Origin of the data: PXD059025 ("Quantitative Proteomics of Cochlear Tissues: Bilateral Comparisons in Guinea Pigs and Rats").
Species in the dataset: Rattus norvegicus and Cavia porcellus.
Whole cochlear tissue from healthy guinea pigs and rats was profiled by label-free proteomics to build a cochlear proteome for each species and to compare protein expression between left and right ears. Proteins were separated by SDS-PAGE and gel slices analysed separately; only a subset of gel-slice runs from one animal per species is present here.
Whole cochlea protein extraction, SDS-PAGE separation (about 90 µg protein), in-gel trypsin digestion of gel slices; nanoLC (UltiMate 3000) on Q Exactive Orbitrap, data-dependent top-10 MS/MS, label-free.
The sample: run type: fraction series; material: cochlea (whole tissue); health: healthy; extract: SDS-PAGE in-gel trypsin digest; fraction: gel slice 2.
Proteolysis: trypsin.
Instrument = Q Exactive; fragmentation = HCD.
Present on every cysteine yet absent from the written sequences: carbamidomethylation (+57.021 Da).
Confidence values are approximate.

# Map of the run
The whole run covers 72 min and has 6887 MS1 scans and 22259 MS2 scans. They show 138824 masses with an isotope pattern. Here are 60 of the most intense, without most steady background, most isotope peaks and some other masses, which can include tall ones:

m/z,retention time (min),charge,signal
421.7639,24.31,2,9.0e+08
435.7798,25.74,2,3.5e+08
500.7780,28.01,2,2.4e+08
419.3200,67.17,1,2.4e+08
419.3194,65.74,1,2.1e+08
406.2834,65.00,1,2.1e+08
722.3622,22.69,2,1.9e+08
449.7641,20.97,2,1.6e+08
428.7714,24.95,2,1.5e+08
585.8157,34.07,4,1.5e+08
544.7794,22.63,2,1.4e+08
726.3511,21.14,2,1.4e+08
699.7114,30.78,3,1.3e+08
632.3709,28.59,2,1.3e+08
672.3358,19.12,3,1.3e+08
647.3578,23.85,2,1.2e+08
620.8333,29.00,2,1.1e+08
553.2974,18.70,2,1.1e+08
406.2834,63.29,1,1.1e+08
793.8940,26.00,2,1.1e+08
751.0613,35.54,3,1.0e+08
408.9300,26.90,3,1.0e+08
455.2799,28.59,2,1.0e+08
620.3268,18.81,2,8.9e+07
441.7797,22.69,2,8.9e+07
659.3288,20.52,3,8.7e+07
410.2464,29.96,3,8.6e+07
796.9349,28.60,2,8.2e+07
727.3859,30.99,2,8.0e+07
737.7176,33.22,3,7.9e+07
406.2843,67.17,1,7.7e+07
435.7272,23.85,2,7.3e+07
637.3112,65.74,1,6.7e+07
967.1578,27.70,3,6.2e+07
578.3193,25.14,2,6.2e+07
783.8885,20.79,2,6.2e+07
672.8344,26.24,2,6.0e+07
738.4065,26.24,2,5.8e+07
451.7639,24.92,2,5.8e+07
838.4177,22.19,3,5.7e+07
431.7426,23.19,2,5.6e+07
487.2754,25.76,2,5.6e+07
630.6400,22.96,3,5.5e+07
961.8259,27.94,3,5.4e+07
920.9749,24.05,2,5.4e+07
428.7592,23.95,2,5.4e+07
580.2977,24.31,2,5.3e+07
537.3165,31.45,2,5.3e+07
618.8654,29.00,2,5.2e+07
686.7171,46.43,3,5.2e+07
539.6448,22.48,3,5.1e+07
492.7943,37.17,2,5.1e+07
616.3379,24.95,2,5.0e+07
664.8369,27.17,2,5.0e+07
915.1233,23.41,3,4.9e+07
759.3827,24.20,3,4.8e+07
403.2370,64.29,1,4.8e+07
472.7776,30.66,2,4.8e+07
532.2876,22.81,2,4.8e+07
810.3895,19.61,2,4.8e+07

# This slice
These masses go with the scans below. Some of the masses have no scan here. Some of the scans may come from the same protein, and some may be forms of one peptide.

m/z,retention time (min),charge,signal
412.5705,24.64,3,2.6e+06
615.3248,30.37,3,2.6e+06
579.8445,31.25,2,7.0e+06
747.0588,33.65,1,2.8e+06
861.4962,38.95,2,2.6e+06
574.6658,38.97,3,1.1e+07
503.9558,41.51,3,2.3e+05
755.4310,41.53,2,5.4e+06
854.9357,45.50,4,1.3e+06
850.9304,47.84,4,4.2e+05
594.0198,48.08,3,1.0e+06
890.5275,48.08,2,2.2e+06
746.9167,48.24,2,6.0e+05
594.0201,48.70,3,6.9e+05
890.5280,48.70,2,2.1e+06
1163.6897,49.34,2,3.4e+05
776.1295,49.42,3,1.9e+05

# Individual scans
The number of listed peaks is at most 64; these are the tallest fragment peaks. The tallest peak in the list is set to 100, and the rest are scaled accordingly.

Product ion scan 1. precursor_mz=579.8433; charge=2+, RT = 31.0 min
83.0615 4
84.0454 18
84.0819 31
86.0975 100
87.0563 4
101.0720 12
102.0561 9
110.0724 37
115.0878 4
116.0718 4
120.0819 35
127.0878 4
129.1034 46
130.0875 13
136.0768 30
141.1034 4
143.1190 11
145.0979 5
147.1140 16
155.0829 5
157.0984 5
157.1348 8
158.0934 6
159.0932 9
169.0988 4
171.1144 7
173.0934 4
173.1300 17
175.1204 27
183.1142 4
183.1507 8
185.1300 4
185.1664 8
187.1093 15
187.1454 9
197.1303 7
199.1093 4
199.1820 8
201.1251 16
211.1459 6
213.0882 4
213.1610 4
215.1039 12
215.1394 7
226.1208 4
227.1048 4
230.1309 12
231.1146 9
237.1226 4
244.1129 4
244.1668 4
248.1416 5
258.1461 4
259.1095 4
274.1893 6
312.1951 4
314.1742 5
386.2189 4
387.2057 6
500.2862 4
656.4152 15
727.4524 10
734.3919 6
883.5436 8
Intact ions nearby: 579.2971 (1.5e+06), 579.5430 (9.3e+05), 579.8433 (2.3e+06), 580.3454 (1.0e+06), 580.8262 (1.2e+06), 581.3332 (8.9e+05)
Peak identities: 175.1204 is y1, 656.4152 is y6, 727.4524 is y7, 883.5436 is y9, 158.0934 is y1-NH3, 259.1095 is b2-NH3, 101.0720 is a1, 248.1416 is a2, 84.0454 is imm Q-NH3, 86.0975 is imm L/I, 120.0819 is imm F
Putative peptide: QFGVAPLTVAR
Confidence: high, 90%
Source protein: Collagen alpha-3(VI) chain (Col6a3, A0A8I6AHL9)

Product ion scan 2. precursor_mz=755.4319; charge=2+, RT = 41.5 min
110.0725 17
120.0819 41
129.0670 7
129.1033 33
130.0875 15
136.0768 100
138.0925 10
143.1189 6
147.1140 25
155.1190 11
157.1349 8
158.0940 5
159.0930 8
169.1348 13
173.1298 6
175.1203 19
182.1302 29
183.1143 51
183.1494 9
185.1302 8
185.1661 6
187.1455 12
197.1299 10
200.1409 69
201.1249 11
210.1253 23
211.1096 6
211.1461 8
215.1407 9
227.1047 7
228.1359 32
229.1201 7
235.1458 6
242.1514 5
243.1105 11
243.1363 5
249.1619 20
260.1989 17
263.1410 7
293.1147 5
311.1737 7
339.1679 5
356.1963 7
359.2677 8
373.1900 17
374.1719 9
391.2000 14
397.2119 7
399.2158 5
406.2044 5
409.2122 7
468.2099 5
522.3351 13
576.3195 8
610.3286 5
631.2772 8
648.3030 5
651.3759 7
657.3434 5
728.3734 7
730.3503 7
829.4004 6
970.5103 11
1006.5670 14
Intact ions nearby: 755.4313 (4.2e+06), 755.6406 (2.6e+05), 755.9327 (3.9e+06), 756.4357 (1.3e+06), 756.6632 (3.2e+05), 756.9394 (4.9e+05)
Peak identities: 147.1140 is y1, 260.1989 is y2, 359.2677 is y3, 522.3351 is y4, 651.3759 is y5, 1006.5670 is y9, 228.1359 is b2, 391.2000 is b3, 129.1033 is y1-H2O, 130.0875 is y1-NH3, 210.1253 is b2-H2O, 211.1096 is b2-NH3, 373.1900 is b3-H2O, 374.1719 is b3-NH3, 657.3434 is b6-H2O, 728.3734 is b7-H2O, 970.5103 is b9-H2O, 200.1409 is a2, 157.1349 is internal AL-CO, 185.1302 is internal AL, 215.1407 is internal LE-CO, 235.1458 is internal VY-CO, 243.1105 is internal GNA, 243.1363 is internal LE, 263.1410 is internal VY, 293.1147 is internal EY, 356.1963 is internal IGNA, 136.0768 is imm Y
Putative peptide: QVYIGNALEYVLK
Confidence: very high, 99%
Source protein: Collagen alpha-3(VI) chain (Col6a3, A0A8I6AHL9)

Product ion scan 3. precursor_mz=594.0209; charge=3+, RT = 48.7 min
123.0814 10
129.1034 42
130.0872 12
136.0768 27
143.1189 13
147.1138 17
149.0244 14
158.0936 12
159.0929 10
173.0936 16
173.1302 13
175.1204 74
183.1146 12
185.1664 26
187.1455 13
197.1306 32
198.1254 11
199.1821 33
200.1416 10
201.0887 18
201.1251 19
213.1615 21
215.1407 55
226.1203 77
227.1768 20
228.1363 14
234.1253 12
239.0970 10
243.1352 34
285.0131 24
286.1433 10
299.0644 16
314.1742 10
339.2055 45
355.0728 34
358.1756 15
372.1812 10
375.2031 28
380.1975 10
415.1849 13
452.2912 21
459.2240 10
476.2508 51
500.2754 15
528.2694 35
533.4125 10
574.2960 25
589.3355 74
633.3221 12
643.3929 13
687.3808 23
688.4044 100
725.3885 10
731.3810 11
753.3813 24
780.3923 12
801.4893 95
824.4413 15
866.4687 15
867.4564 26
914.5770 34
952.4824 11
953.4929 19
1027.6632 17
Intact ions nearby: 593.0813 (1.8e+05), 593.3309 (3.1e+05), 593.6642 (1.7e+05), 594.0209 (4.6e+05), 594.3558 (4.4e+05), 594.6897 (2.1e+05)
Peak identities: 175.1204 is y1, 375.2031 is y3, 476.2508 is y4, 589.3355 is y5, 688.4044 is y6, 801.4893 is y7, 914.5770 is y8, 1027.6632 is y9, 243.1352 is b2, 372.1812 is b3, 528.2694 is b5, 753.3813 is b7, 866.4687 is b8, 158.0936 is y1-NH3, 358.1756 is y3-NH3, 459.2240 is y4-NH3, 215.1407 is a2, 500.2754 is a5, 725.3885 is a7, 173.0936 is internal TA, 185.1664 is internal IV-CO, 197.1306 is internal VP, 198.1254 is internal PQ-CO, 199.1821 is internal LL-CO, 201.0887 is internal AE, 213.1615 is internal IV, 226.1203 is internal PQ, 227.1768 is internal LL, 286.1433 is internal EGV, 339.2055 is internal PQL, 415.1849 is internal EEGV, 452.2912 is internal PQLL
Putative peptide: IEEGVPQLLIVLTAER
Confidence: very high, 99%
Source protein: Collagen alpha-3(VI) chain (Col6a3, A0A8I6AHL9)
Probably co-isolated: NFLENLVTAFNVGSEK [z=3] - 147.1138 is y1, 633.3221 is y6, 731.3810 is b6, 780.3923 is y7, 952.4824 is y9

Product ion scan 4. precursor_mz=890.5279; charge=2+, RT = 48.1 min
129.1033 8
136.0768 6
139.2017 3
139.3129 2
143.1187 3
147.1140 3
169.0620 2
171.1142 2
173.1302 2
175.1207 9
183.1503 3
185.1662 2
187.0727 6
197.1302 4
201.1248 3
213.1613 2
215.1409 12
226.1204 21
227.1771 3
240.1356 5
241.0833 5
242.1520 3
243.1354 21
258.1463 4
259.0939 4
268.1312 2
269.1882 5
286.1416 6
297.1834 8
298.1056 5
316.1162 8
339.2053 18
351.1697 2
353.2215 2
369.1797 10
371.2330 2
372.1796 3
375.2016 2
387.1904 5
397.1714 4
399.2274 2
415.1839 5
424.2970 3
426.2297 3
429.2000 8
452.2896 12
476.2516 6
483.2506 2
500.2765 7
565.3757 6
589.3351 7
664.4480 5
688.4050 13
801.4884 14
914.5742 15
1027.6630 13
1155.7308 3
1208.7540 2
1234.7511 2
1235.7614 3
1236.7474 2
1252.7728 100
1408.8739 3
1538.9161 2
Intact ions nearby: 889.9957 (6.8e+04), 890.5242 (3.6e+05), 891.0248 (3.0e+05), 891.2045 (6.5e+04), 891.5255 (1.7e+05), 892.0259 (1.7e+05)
The same neutral mass as scan 3, in a different charge state. Recurring here: that scan's y1, y3, y4, y5, y6, y7, y8 and y9.
Peak identities: 175.1207 is y1, 375.2016 is y3, 476.2516 is y4, 589.3351 is y5, 688.4050 is y6, 801.4884 is y7, 914.5742 is y8, 1027.6630 is y9, 1252.7728 is y11, 1408.8739 is y13, 243.1354 is b2, 372.1796 is b3, 429.2000 is b4, 1234.7511 is y11-H2O, 215.1409 is a2, 169.0620 is internal EG-H2O, 185.1662 is internal IV-CO, 187.0727 is internal EG, 197.1302 is internal VP, 213.1613 is internal IV, 226.1204 is internal PQ, 227.1771 is internal LL, 241.0833 is internal EE-H2O, 242.1520 is internal QL, 259.0939 is internal EE, 268.1312 is internal EGV-H2O, 286.1416 is internal EGV, 298.1056 is internal EEG-H2O, 316.1162 is internal EEG, 339.2053 is internal PQL, 415.1839 is internal EEGV, 452.2896 is internal PQLL, 565.3757 is internal PQLLI, 664.4480 is internal PQLLIV, 1235.7614 is y11-H2O iso1
Putative peptide: IEEGVPQLLIVLTAER
Confidence: very high, 99%
Source protein: Collagen alpha-3(VI) chain (Col6a3, A0A8I6AHL9)

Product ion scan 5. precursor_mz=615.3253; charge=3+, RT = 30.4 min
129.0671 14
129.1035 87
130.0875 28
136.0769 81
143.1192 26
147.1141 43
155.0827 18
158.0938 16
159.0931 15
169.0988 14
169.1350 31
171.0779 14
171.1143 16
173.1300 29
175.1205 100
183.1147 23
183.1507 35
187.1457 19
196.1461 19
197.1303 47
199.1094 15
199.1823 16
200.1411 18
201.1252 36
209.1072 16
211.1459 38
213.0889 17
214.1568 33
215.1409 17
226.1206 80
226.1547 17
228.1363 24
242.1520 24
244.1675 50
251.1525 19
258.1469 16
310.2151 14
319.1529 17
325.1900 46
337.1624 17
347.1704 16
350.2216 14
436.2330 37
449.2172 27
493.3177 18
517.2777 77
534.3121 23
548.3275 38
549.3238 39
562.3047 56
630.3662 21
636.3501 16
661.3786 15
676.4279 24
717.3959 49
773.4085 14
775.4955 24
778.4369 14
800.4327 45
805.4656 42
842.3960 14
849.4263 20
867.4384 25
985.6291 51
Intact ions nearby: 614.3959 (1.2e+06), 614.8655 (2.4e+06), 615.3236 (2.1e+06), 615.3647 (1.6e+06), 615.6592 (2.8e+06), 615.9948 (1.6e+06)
Peak identities: 175.1205 is y1, 347.1704 is y3, 517.2777 is y5, 630.3662 is y6, 717.3959 is y7, 209.1072 is b2, 337.1624 is b3, 436.2330 is b4, 549.3238 is b5, 636.3501 is b6, 867.4384 is b9, 158.0938 is y1-NH3, 800.4327 is y8-CH4SO, 319.1529 is b3-H2O, 849.4263 is b9-H2O, 228.1363 is internal GIG, 258.1469 is internal SGI
Putative peptide: HAQVISSSGIM[Oxidation]SLGIGDR
Confidence: very high, 99%
Source protein: Collagen alpha-3(VI) chain (Col6a3, A0A8I6AHL9)

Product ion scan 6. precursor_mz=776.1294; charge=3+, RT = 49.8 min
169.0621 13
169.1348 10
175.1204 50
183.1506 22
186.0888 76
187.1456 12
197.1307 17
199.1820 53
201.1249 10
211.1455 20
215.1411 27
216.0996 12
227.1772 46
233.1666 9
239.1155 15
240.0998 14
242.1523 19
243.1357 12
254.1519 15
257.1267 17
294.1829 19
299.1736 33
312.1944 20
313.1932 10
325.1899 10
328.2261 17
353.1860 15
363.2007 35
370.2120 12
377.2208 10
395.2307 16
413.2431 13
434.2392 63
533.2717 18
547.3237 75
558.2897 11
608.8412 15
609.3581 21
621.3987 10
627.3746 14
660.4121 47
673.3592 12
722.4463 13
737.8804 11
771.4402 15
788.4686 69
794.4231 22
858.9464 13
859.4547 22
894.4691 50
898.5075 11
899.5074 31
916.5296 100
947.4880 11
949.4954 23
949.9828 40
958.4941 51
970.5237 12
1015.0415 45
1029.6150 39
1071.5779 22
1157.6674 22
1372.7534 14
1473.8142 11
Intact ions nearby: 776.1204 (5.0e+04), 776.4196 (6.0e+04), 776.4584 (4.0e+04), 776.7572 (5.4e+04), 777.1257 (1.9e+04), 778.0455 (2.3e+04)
Peak identities: 175.1204 is y1, 363.2007 is y3, 434.2392 is y4, 547.3237 is y5, 660.4121 is y6, 788.4686 is y7, 916.5296 is y8, 1029.6150 is y9, 1157.6674 is y10, 1372.7534 is y12, 1473.8142 is y13, 227.1772 is b2, 328.2261 is b3, 771.4402 is y7-NH3, 899.5074 is y8-NH3, 621.3987 is b6-H2O, 722.4463 is b7-H2O, 199.1820 is a2, 183.1506 is internal PI-CO, 187.1456 is internal LT-CO, 197.1307 is internal LT-H2O, 211.1455 is internal PI, 215.1411 is internal LT, 216.0996 is internal SQ, 242.1523 is internal QI, 257.1267 is internal QQ, 294.1829 is internal LTP-H2O, 312.1944 is internal LTP, 370.2120 is internal QQI, 413.2431 is internal TPIT, 627.3746 is internal PITTLT
Putative peptide: LLTPITTLTSQQIQQILASTR
Confidence: very high, 99%
Source protein: Collagen alpha-3(VI) chain (Col6a3, A0A8I6AHL9)

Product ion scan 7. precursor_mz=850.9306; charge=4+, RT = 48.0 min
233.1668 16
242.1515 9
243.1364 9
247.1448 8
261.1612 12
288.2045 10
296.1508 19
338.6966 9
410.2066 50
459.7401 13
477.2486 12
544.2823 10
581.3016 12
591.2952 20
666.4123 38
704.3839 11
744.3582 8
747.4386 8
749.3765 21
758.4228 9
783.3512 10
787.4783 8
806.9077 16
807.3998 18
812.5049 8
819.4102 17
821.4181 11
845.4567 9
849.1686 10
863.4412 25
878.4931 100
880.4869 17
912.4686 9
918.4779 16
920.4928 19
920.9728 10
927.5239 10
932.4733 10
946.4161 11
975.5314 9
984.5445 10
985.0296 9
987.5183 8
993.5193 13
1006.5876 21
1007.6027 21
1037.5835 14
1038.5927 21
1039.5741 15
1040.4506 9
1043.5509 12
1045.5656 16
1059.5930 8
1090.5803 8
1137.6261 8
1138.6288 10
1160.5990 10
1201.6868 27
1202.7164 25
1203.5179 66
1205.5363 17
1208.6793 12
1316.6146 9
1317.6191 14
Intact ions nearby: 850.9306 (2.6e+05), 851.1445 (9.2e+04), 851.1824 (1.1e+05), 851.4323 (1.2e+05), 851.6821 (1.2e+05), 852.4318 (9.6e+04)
Peak identities: 288.2045 is y2, 666.4123 is y6, 878.4931 is y8, 1006.5876 is y9, 1137.6261 is y10, 1208.6793 is y11, 749.3765 is y14^2+, 806.9077 is y15^2+, 863.4412 is y16^2+, 993.5193 is y18^2+, 544.2823 is b5, 744.3582 is b7, 946.4161 is b9, 1203.5179 is b12, 1316.6146 is b13, 1090.5803 is y20-H2O^2+, 242.1515 is internal GIA, 581.3016 is internal PPSVAE, 591.2952 is internal PDGIAH, 1138.6288 is y10 iso1, 1317.6191 is b13 iso1
Putative peptide: YPPSVAESDAADIVFLIDSSDAMKPDGIAHIR
Confidence: high, 90%
Source protein: Collagen alpha-3(VI) chain (Col6a3, A0A8I6AHL9)

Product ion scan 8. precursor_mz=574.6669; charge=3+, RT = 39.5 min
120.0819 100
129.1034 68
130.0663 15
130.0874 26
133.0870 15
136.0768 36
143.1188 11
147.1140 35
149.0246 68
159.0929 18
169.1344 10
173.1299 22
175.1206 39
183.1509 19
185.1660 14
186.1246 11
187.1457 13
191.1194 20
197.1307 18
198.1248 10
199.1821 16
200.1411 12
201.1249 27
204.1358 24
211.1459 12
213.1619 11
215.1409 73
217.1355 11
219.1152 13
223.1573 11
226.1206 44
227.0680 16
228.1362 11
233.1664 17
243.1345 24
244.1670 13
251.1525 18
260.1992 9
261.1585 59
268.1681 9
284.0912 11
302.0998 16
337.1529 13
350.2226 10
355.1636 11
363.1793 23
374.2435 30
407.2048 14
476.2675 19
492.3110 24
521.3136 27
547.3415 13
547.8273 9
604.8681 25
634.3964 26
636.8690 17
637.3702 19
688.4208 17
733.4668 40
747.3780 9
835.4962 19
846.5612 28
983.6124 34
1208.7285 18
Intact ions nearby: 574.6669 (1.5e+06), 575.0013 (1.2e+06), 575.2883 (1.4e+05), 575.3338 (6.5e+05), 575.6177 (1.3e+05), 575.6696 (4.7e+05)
Peak identities: 147.1140 is y1, 204.1358 is y2, 261.1585 is y3, 374.2435 is y4, 521.3136 is y5, 634.3964 is y6, 733.4668 is y7, 846.5612 is y8, 983.6124 is y9, 492.3110 is y9^2+, 1208.7285 is y11, 604.8681 is y11^2+, 243.1345 is b2, 129.1034 is y1-H2O, 130.0874 is y1-NH3, 186.1246 is y2-H2O, 547.8273 is y10-NH3^2+, 215.1409 is a2, 169.1344 is internal VP-CO, 185.1660 is internal LV-CO, 197.1307 is internal VP, 198.1248 is internal PQ-CO, 213.1619 is internal LV, 223.1573 is internal HL-CO, 226.1206 is internal PQ, 228.1362 is internal LGG, 251.1525 is internal HL, 284.0912 is internal EDG-H2O, 302.0998 is internal EDG, 350.2226 is internal HLV, 363.1793 is internal PQH, 476.2675 is internal PQHL, 688.4208 is internal PQHLVL, 120.0819 is imm F
Putative peptide: IEDGVPQHLVLFLGGK
Confidence: very high, 99%
Source protein: Collagen alpha-3(VI) chain (Col6a3, A0A8I6AHL9)

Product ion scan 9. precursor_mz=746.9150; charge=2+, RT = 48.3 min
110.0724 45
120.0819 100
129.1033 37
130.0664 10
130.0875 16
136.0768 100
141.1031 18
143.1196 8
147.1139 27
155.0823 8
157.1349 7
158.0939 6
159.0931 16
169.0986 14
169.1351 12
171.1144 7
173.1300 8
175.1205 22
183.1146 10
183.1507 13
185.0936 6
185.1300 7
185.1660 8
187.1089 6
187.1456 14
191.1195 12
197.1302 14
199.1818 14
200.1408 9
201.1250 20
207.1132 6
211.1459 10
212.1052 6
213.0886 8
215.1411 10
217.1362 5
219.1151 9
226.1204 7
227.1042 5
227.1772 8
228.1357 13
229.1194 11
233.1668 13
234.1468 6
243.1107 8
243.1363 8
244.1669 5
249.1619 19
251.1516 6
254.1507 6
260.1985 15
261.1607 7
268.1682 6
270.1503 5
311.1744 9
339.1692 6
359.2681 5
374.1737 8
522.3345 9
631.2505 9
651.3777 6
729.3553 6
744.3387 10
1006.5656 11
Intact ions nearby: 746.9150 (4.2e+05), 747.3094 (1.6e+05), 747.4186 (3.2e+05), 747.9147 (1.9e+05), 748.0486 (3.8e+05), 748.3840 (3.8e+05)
Relative to scan 2, the neutral mass is about 17.03 Da lighter. Recurring here: scan 2's y1, y2, y3, y4, y5 and y9. Shifted by that mass: that scan's b3 to 374.1737.
Peak identities: 147.1139 is y1, 260.1985 is y2, 359.2681 is y3, 522.3345 is y4, 651.3777 is y5, 1006.5656 is y9, 374.1737 is b3, 729.3553 is b7, 129.1033 is y1-H2O, 130.0875 is y1-NH3, 183.1146 is a2, 243.1107 is internal GNA, 136.0768 is imm Y
Putative peptide: [Gln->pyro-Glu]-QVYIGNALEYVLK
Confidence: very high, 99%
Source protein: Collagen alpha-3(VI) chain (Col6a3, A0A8I6AHL9)

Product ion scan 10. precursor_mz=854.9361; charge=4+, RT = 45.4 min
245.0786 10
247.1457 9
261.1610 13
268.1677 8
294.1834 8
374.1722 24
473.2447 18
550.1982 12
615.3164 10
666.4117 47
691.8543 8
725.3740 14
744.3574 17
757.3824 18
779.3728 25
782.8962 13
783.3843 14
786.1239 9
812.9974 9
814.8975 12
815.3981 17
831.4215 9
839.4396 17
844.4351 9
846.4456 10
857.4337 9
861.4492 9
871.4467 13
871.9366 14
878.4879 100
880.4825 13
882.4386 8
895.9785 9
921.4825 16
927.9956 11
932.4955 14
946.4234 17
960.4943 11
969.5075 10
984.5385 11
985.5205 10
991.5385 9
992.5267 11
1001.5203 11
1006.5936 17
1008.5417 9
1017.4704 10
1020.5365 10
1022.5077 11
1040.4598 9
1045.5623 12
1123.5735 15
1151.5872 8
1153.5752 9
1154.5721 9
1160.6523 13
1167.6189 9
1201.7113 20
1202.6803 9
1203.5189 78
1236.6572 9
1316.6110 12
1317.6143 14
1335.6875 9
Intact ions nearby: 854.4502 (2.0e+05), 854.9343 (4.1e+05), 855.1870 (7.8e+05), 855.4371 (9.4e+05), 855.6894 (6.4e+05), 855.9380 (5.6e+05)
Against scan 7, this peptide measures about 16.02 Da heavier. The peaks in common include that scan's b7, b9, b12, b13, y6, y8 and y9. Shifted by that mass, divided by the ion's charge: that scan's y14^2+ to 757.3824, y16^2+ to 871.4467, y18^2+ to 1001.5203.
Peak identities: 666.4117 is y6, 878.4879 is y8, 1006.5936 is y9, 757.3824 is y14^2+, 814.8975 is y15^2+, 871.4467 is y16^2+, 927.9956 is y17^2+, 1001.5203 is y18^2+, 615.3164 is b6, 744.3574 is b7, 946.4234 is b9, 1017.4704 is b10, 1203.5189 is b12, 1316.6110 is b13, 861.4492 is y8-NH3, 782.8962 is y15-CH4SO^2+, 839.4396 is y16-CH4SO^2+, 895.9785 is y17-CH4SO^2+, 992.5267 is y18-H2O^2+, 815.3981 is y15^2+ iso1, 1317.6143 is b13 iso1
Putative peptide: YPPSVAESDAADIVFLIDSSDAM[Oxidation]KPDGIAHIR
Confidence: high, 90%
Source protein: Collagen alpha-3(VI) chain (Col6a3, A0A8I6AHL9)

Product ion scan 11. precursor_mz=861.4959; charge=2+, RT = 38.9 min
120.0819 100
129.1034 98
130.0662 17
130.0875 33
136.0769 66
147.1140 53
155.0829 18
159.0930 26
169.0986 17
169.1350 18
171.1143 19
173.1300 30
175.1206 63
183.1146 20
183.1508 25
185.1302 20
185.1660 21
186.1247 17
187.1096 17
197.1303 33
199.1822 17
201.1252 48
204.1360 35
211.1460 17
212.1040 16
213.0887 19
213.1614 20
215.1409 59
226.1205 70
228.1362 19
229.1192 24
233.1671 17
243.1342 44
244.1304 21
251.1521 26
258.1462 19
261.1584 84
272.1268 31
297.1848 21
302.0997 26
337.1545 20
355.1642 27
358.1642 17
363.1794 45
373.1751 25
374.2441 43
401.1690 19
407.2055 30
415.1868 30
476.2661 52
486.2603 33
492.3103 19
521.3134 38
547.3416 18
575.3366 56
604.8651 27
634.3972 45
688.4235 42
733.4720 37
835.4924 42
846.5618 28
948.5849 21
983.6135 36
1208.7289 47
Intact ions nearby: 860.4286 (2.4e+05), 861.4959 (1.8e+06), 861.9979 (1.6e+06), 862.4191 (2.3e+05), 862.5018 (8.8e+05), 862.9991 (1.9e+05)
Same neutral mass as scan 8, at another charge. Recurring here: that scan's y4, y5, y6, y7, y9, y9^2+, y11 and y11^2+.
Peak identities: 147.1140 is y1, 204.1360 is y2, 261.1584 is y3, 374.2441 is y4, 521.3134 is y5, 634.3972 is y6, 733.4720 is y7, 983.6135 is y9, 492.3103 is y9^2+, 1208.7289 is y11, 604.8651 is y11^2+, 243.1342 is b2, 358.1642 is b3, 415.1868 is b4, 129.1034 is y1-H2O, 130.0875 is y1-NH3, 186.1247 is y2-H2O, 187.1096 is y2-NH3, 244.1304 is y3-NH3, 486.2603 is b9-H2O^2+, 215.1409 is a2, 228.1362 is internal LGG, 272.1268 is internal DGV, 302.0997 is internal EDG, 363.1794 is internal PQH, 401.1690 is internal EDGV, 476.2661 is internal PQHL, 575.3366 is internal PQHLV, 688.4235 is internal PQHLVL, 120.0819 is imm F
Putative peptide: IEDGVPQHLVLFLGGK
Confidence: very high, 99%
Source protein: Collagen alpha-3(VI) chain (Col6a3, A0A8I6AHL9)

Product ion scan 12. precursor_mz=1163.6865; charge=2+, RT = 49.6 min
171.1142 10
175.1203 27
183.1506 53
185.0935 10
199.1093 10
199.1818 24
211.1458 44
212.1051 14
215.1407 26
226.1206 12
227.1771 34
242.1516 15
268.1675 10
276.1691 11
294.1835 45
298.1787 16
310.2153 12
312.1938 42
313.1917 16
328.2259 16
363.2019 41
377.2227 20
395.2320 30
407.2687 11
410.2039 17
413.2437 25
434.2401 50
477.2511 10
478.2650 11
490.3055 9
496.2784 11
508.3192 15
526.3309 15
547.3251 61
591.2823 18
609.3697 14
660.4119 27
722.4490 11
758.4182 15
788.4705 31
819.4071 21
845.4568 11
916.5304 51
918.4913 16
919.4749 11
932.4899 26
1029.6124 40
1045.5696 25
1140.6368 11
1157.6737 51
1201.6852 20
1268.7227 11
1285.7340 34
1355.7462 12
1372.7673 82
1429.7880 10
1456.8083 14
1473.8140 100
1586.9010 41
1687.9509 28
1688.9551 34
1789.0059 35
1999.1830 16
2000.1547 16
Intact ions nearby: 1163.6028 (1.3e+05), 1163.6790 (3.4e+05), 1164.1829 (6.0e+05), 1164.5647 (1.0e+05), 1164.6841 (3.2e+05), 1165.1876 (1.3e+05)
Same neutral mass as scan 6, at another charge and at about the same time. Recurring here: that scan's y5, y6, y7, y8, y9, y10, y12 and y13.
Peak identities: 175.1203 is y1, 276.1691 is y2, 363.2019 is y3, 434.2401 is y4, 547.3251 is y5, 660.4119 is y6, 788.4705 is y7, 916.5304 is y8, 1029.6124 is y9, 1157.6737 is y10, 1285.7340 is y11, 1372.7673 is y12, 1473.8140 is y13, 1586.9010 is y14, 1687.9509 is y15, 1789.0059 is y16, 227.1771 is b2, 328.2259 is b3, 1355.7462 is y12-NH3, 310.2153 is b3-H2O, 407.2687 is b4-H2O, 722.4490 is b7-H2O, 199.1818 is a2, 171.1142 is internal TP-CO, 183.1506 is internal PI-CO, 199.1093 is internal TP, 211.1458 is internal PI, 215.1407 is internal LT, 242.1516 is internal QI, 294.1835 is internal LTP-H2O, 312.1938 is internal LTP, 413.2437 is internal TPIT, 526.3309 is internal PITTL, 1688.9551 is y15 iso1
Putative peptide: LLTPITTLTSQQIQQILASTR
Confidence: very high, 99%
Source protein: Collagen alpha-3(VI) chain (Col6a3, A0A8I6AHL9)

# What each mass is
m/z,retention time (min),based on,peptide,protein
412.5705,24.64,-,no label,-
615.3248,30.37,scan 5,HAQVISSSGIM[Oxidation]SLGIGDR,Col6a3
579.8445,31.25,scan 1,QFGVAPLTVAR,Col6a3
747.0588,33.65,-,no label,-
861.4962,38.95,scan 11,IEDGVPQHLVLFLGGK,Col6a3
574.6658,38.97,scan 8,IEDGVPQHLVLFLGGK,Col6a3
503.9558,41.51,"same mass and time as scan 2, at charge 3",QVYIGNALEYVLK,Col6a3
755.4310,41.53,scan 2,QVYIGNALEYVLK,Col6a3
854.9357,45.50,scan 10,YPPSVAESDAADIVFLIDSSDAM[Oxidation]KPDGIAHIR,Col6a3
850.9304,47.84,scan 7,YPPSVAESDAADIVFLIDSSDAMKPDGIAHIR,Col6a3
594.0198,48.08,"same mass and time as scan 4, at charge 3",IEEGVPQLLIVLTAER,Col6a3
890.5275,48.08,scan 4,IEEGVPQLLIVLTAER,Col6a3
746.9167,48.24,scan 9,[Gln->pyro-Glu]-QVYIGNALEYVLK,Col6a3
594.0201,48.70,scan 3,IEEGVPQLLIVLTAER,Col6a3
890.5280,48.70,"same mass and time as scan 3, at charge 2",IEEGVPQLLIVLTAER,Col6a3
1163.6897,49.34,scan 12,LLTPITTLTSQQIQQILASTR,Col6a3
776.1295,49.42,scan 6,LLTPITTLTSQQIQQILASTR,Col6a3

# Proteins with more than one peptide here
- Scans 1, 2, 3, 4, 5, 6, 7, 8, 9, 10, 11 and 12: 7 peptides of Collagen alpha-3(VI) chain (Col6a3, A0A8I6AHL9). These scans cover residues 1126-1141, 1307-1319, 1359-1369, 1402-1454, 1534-1549 and 1557-1574 of its 3316 residues.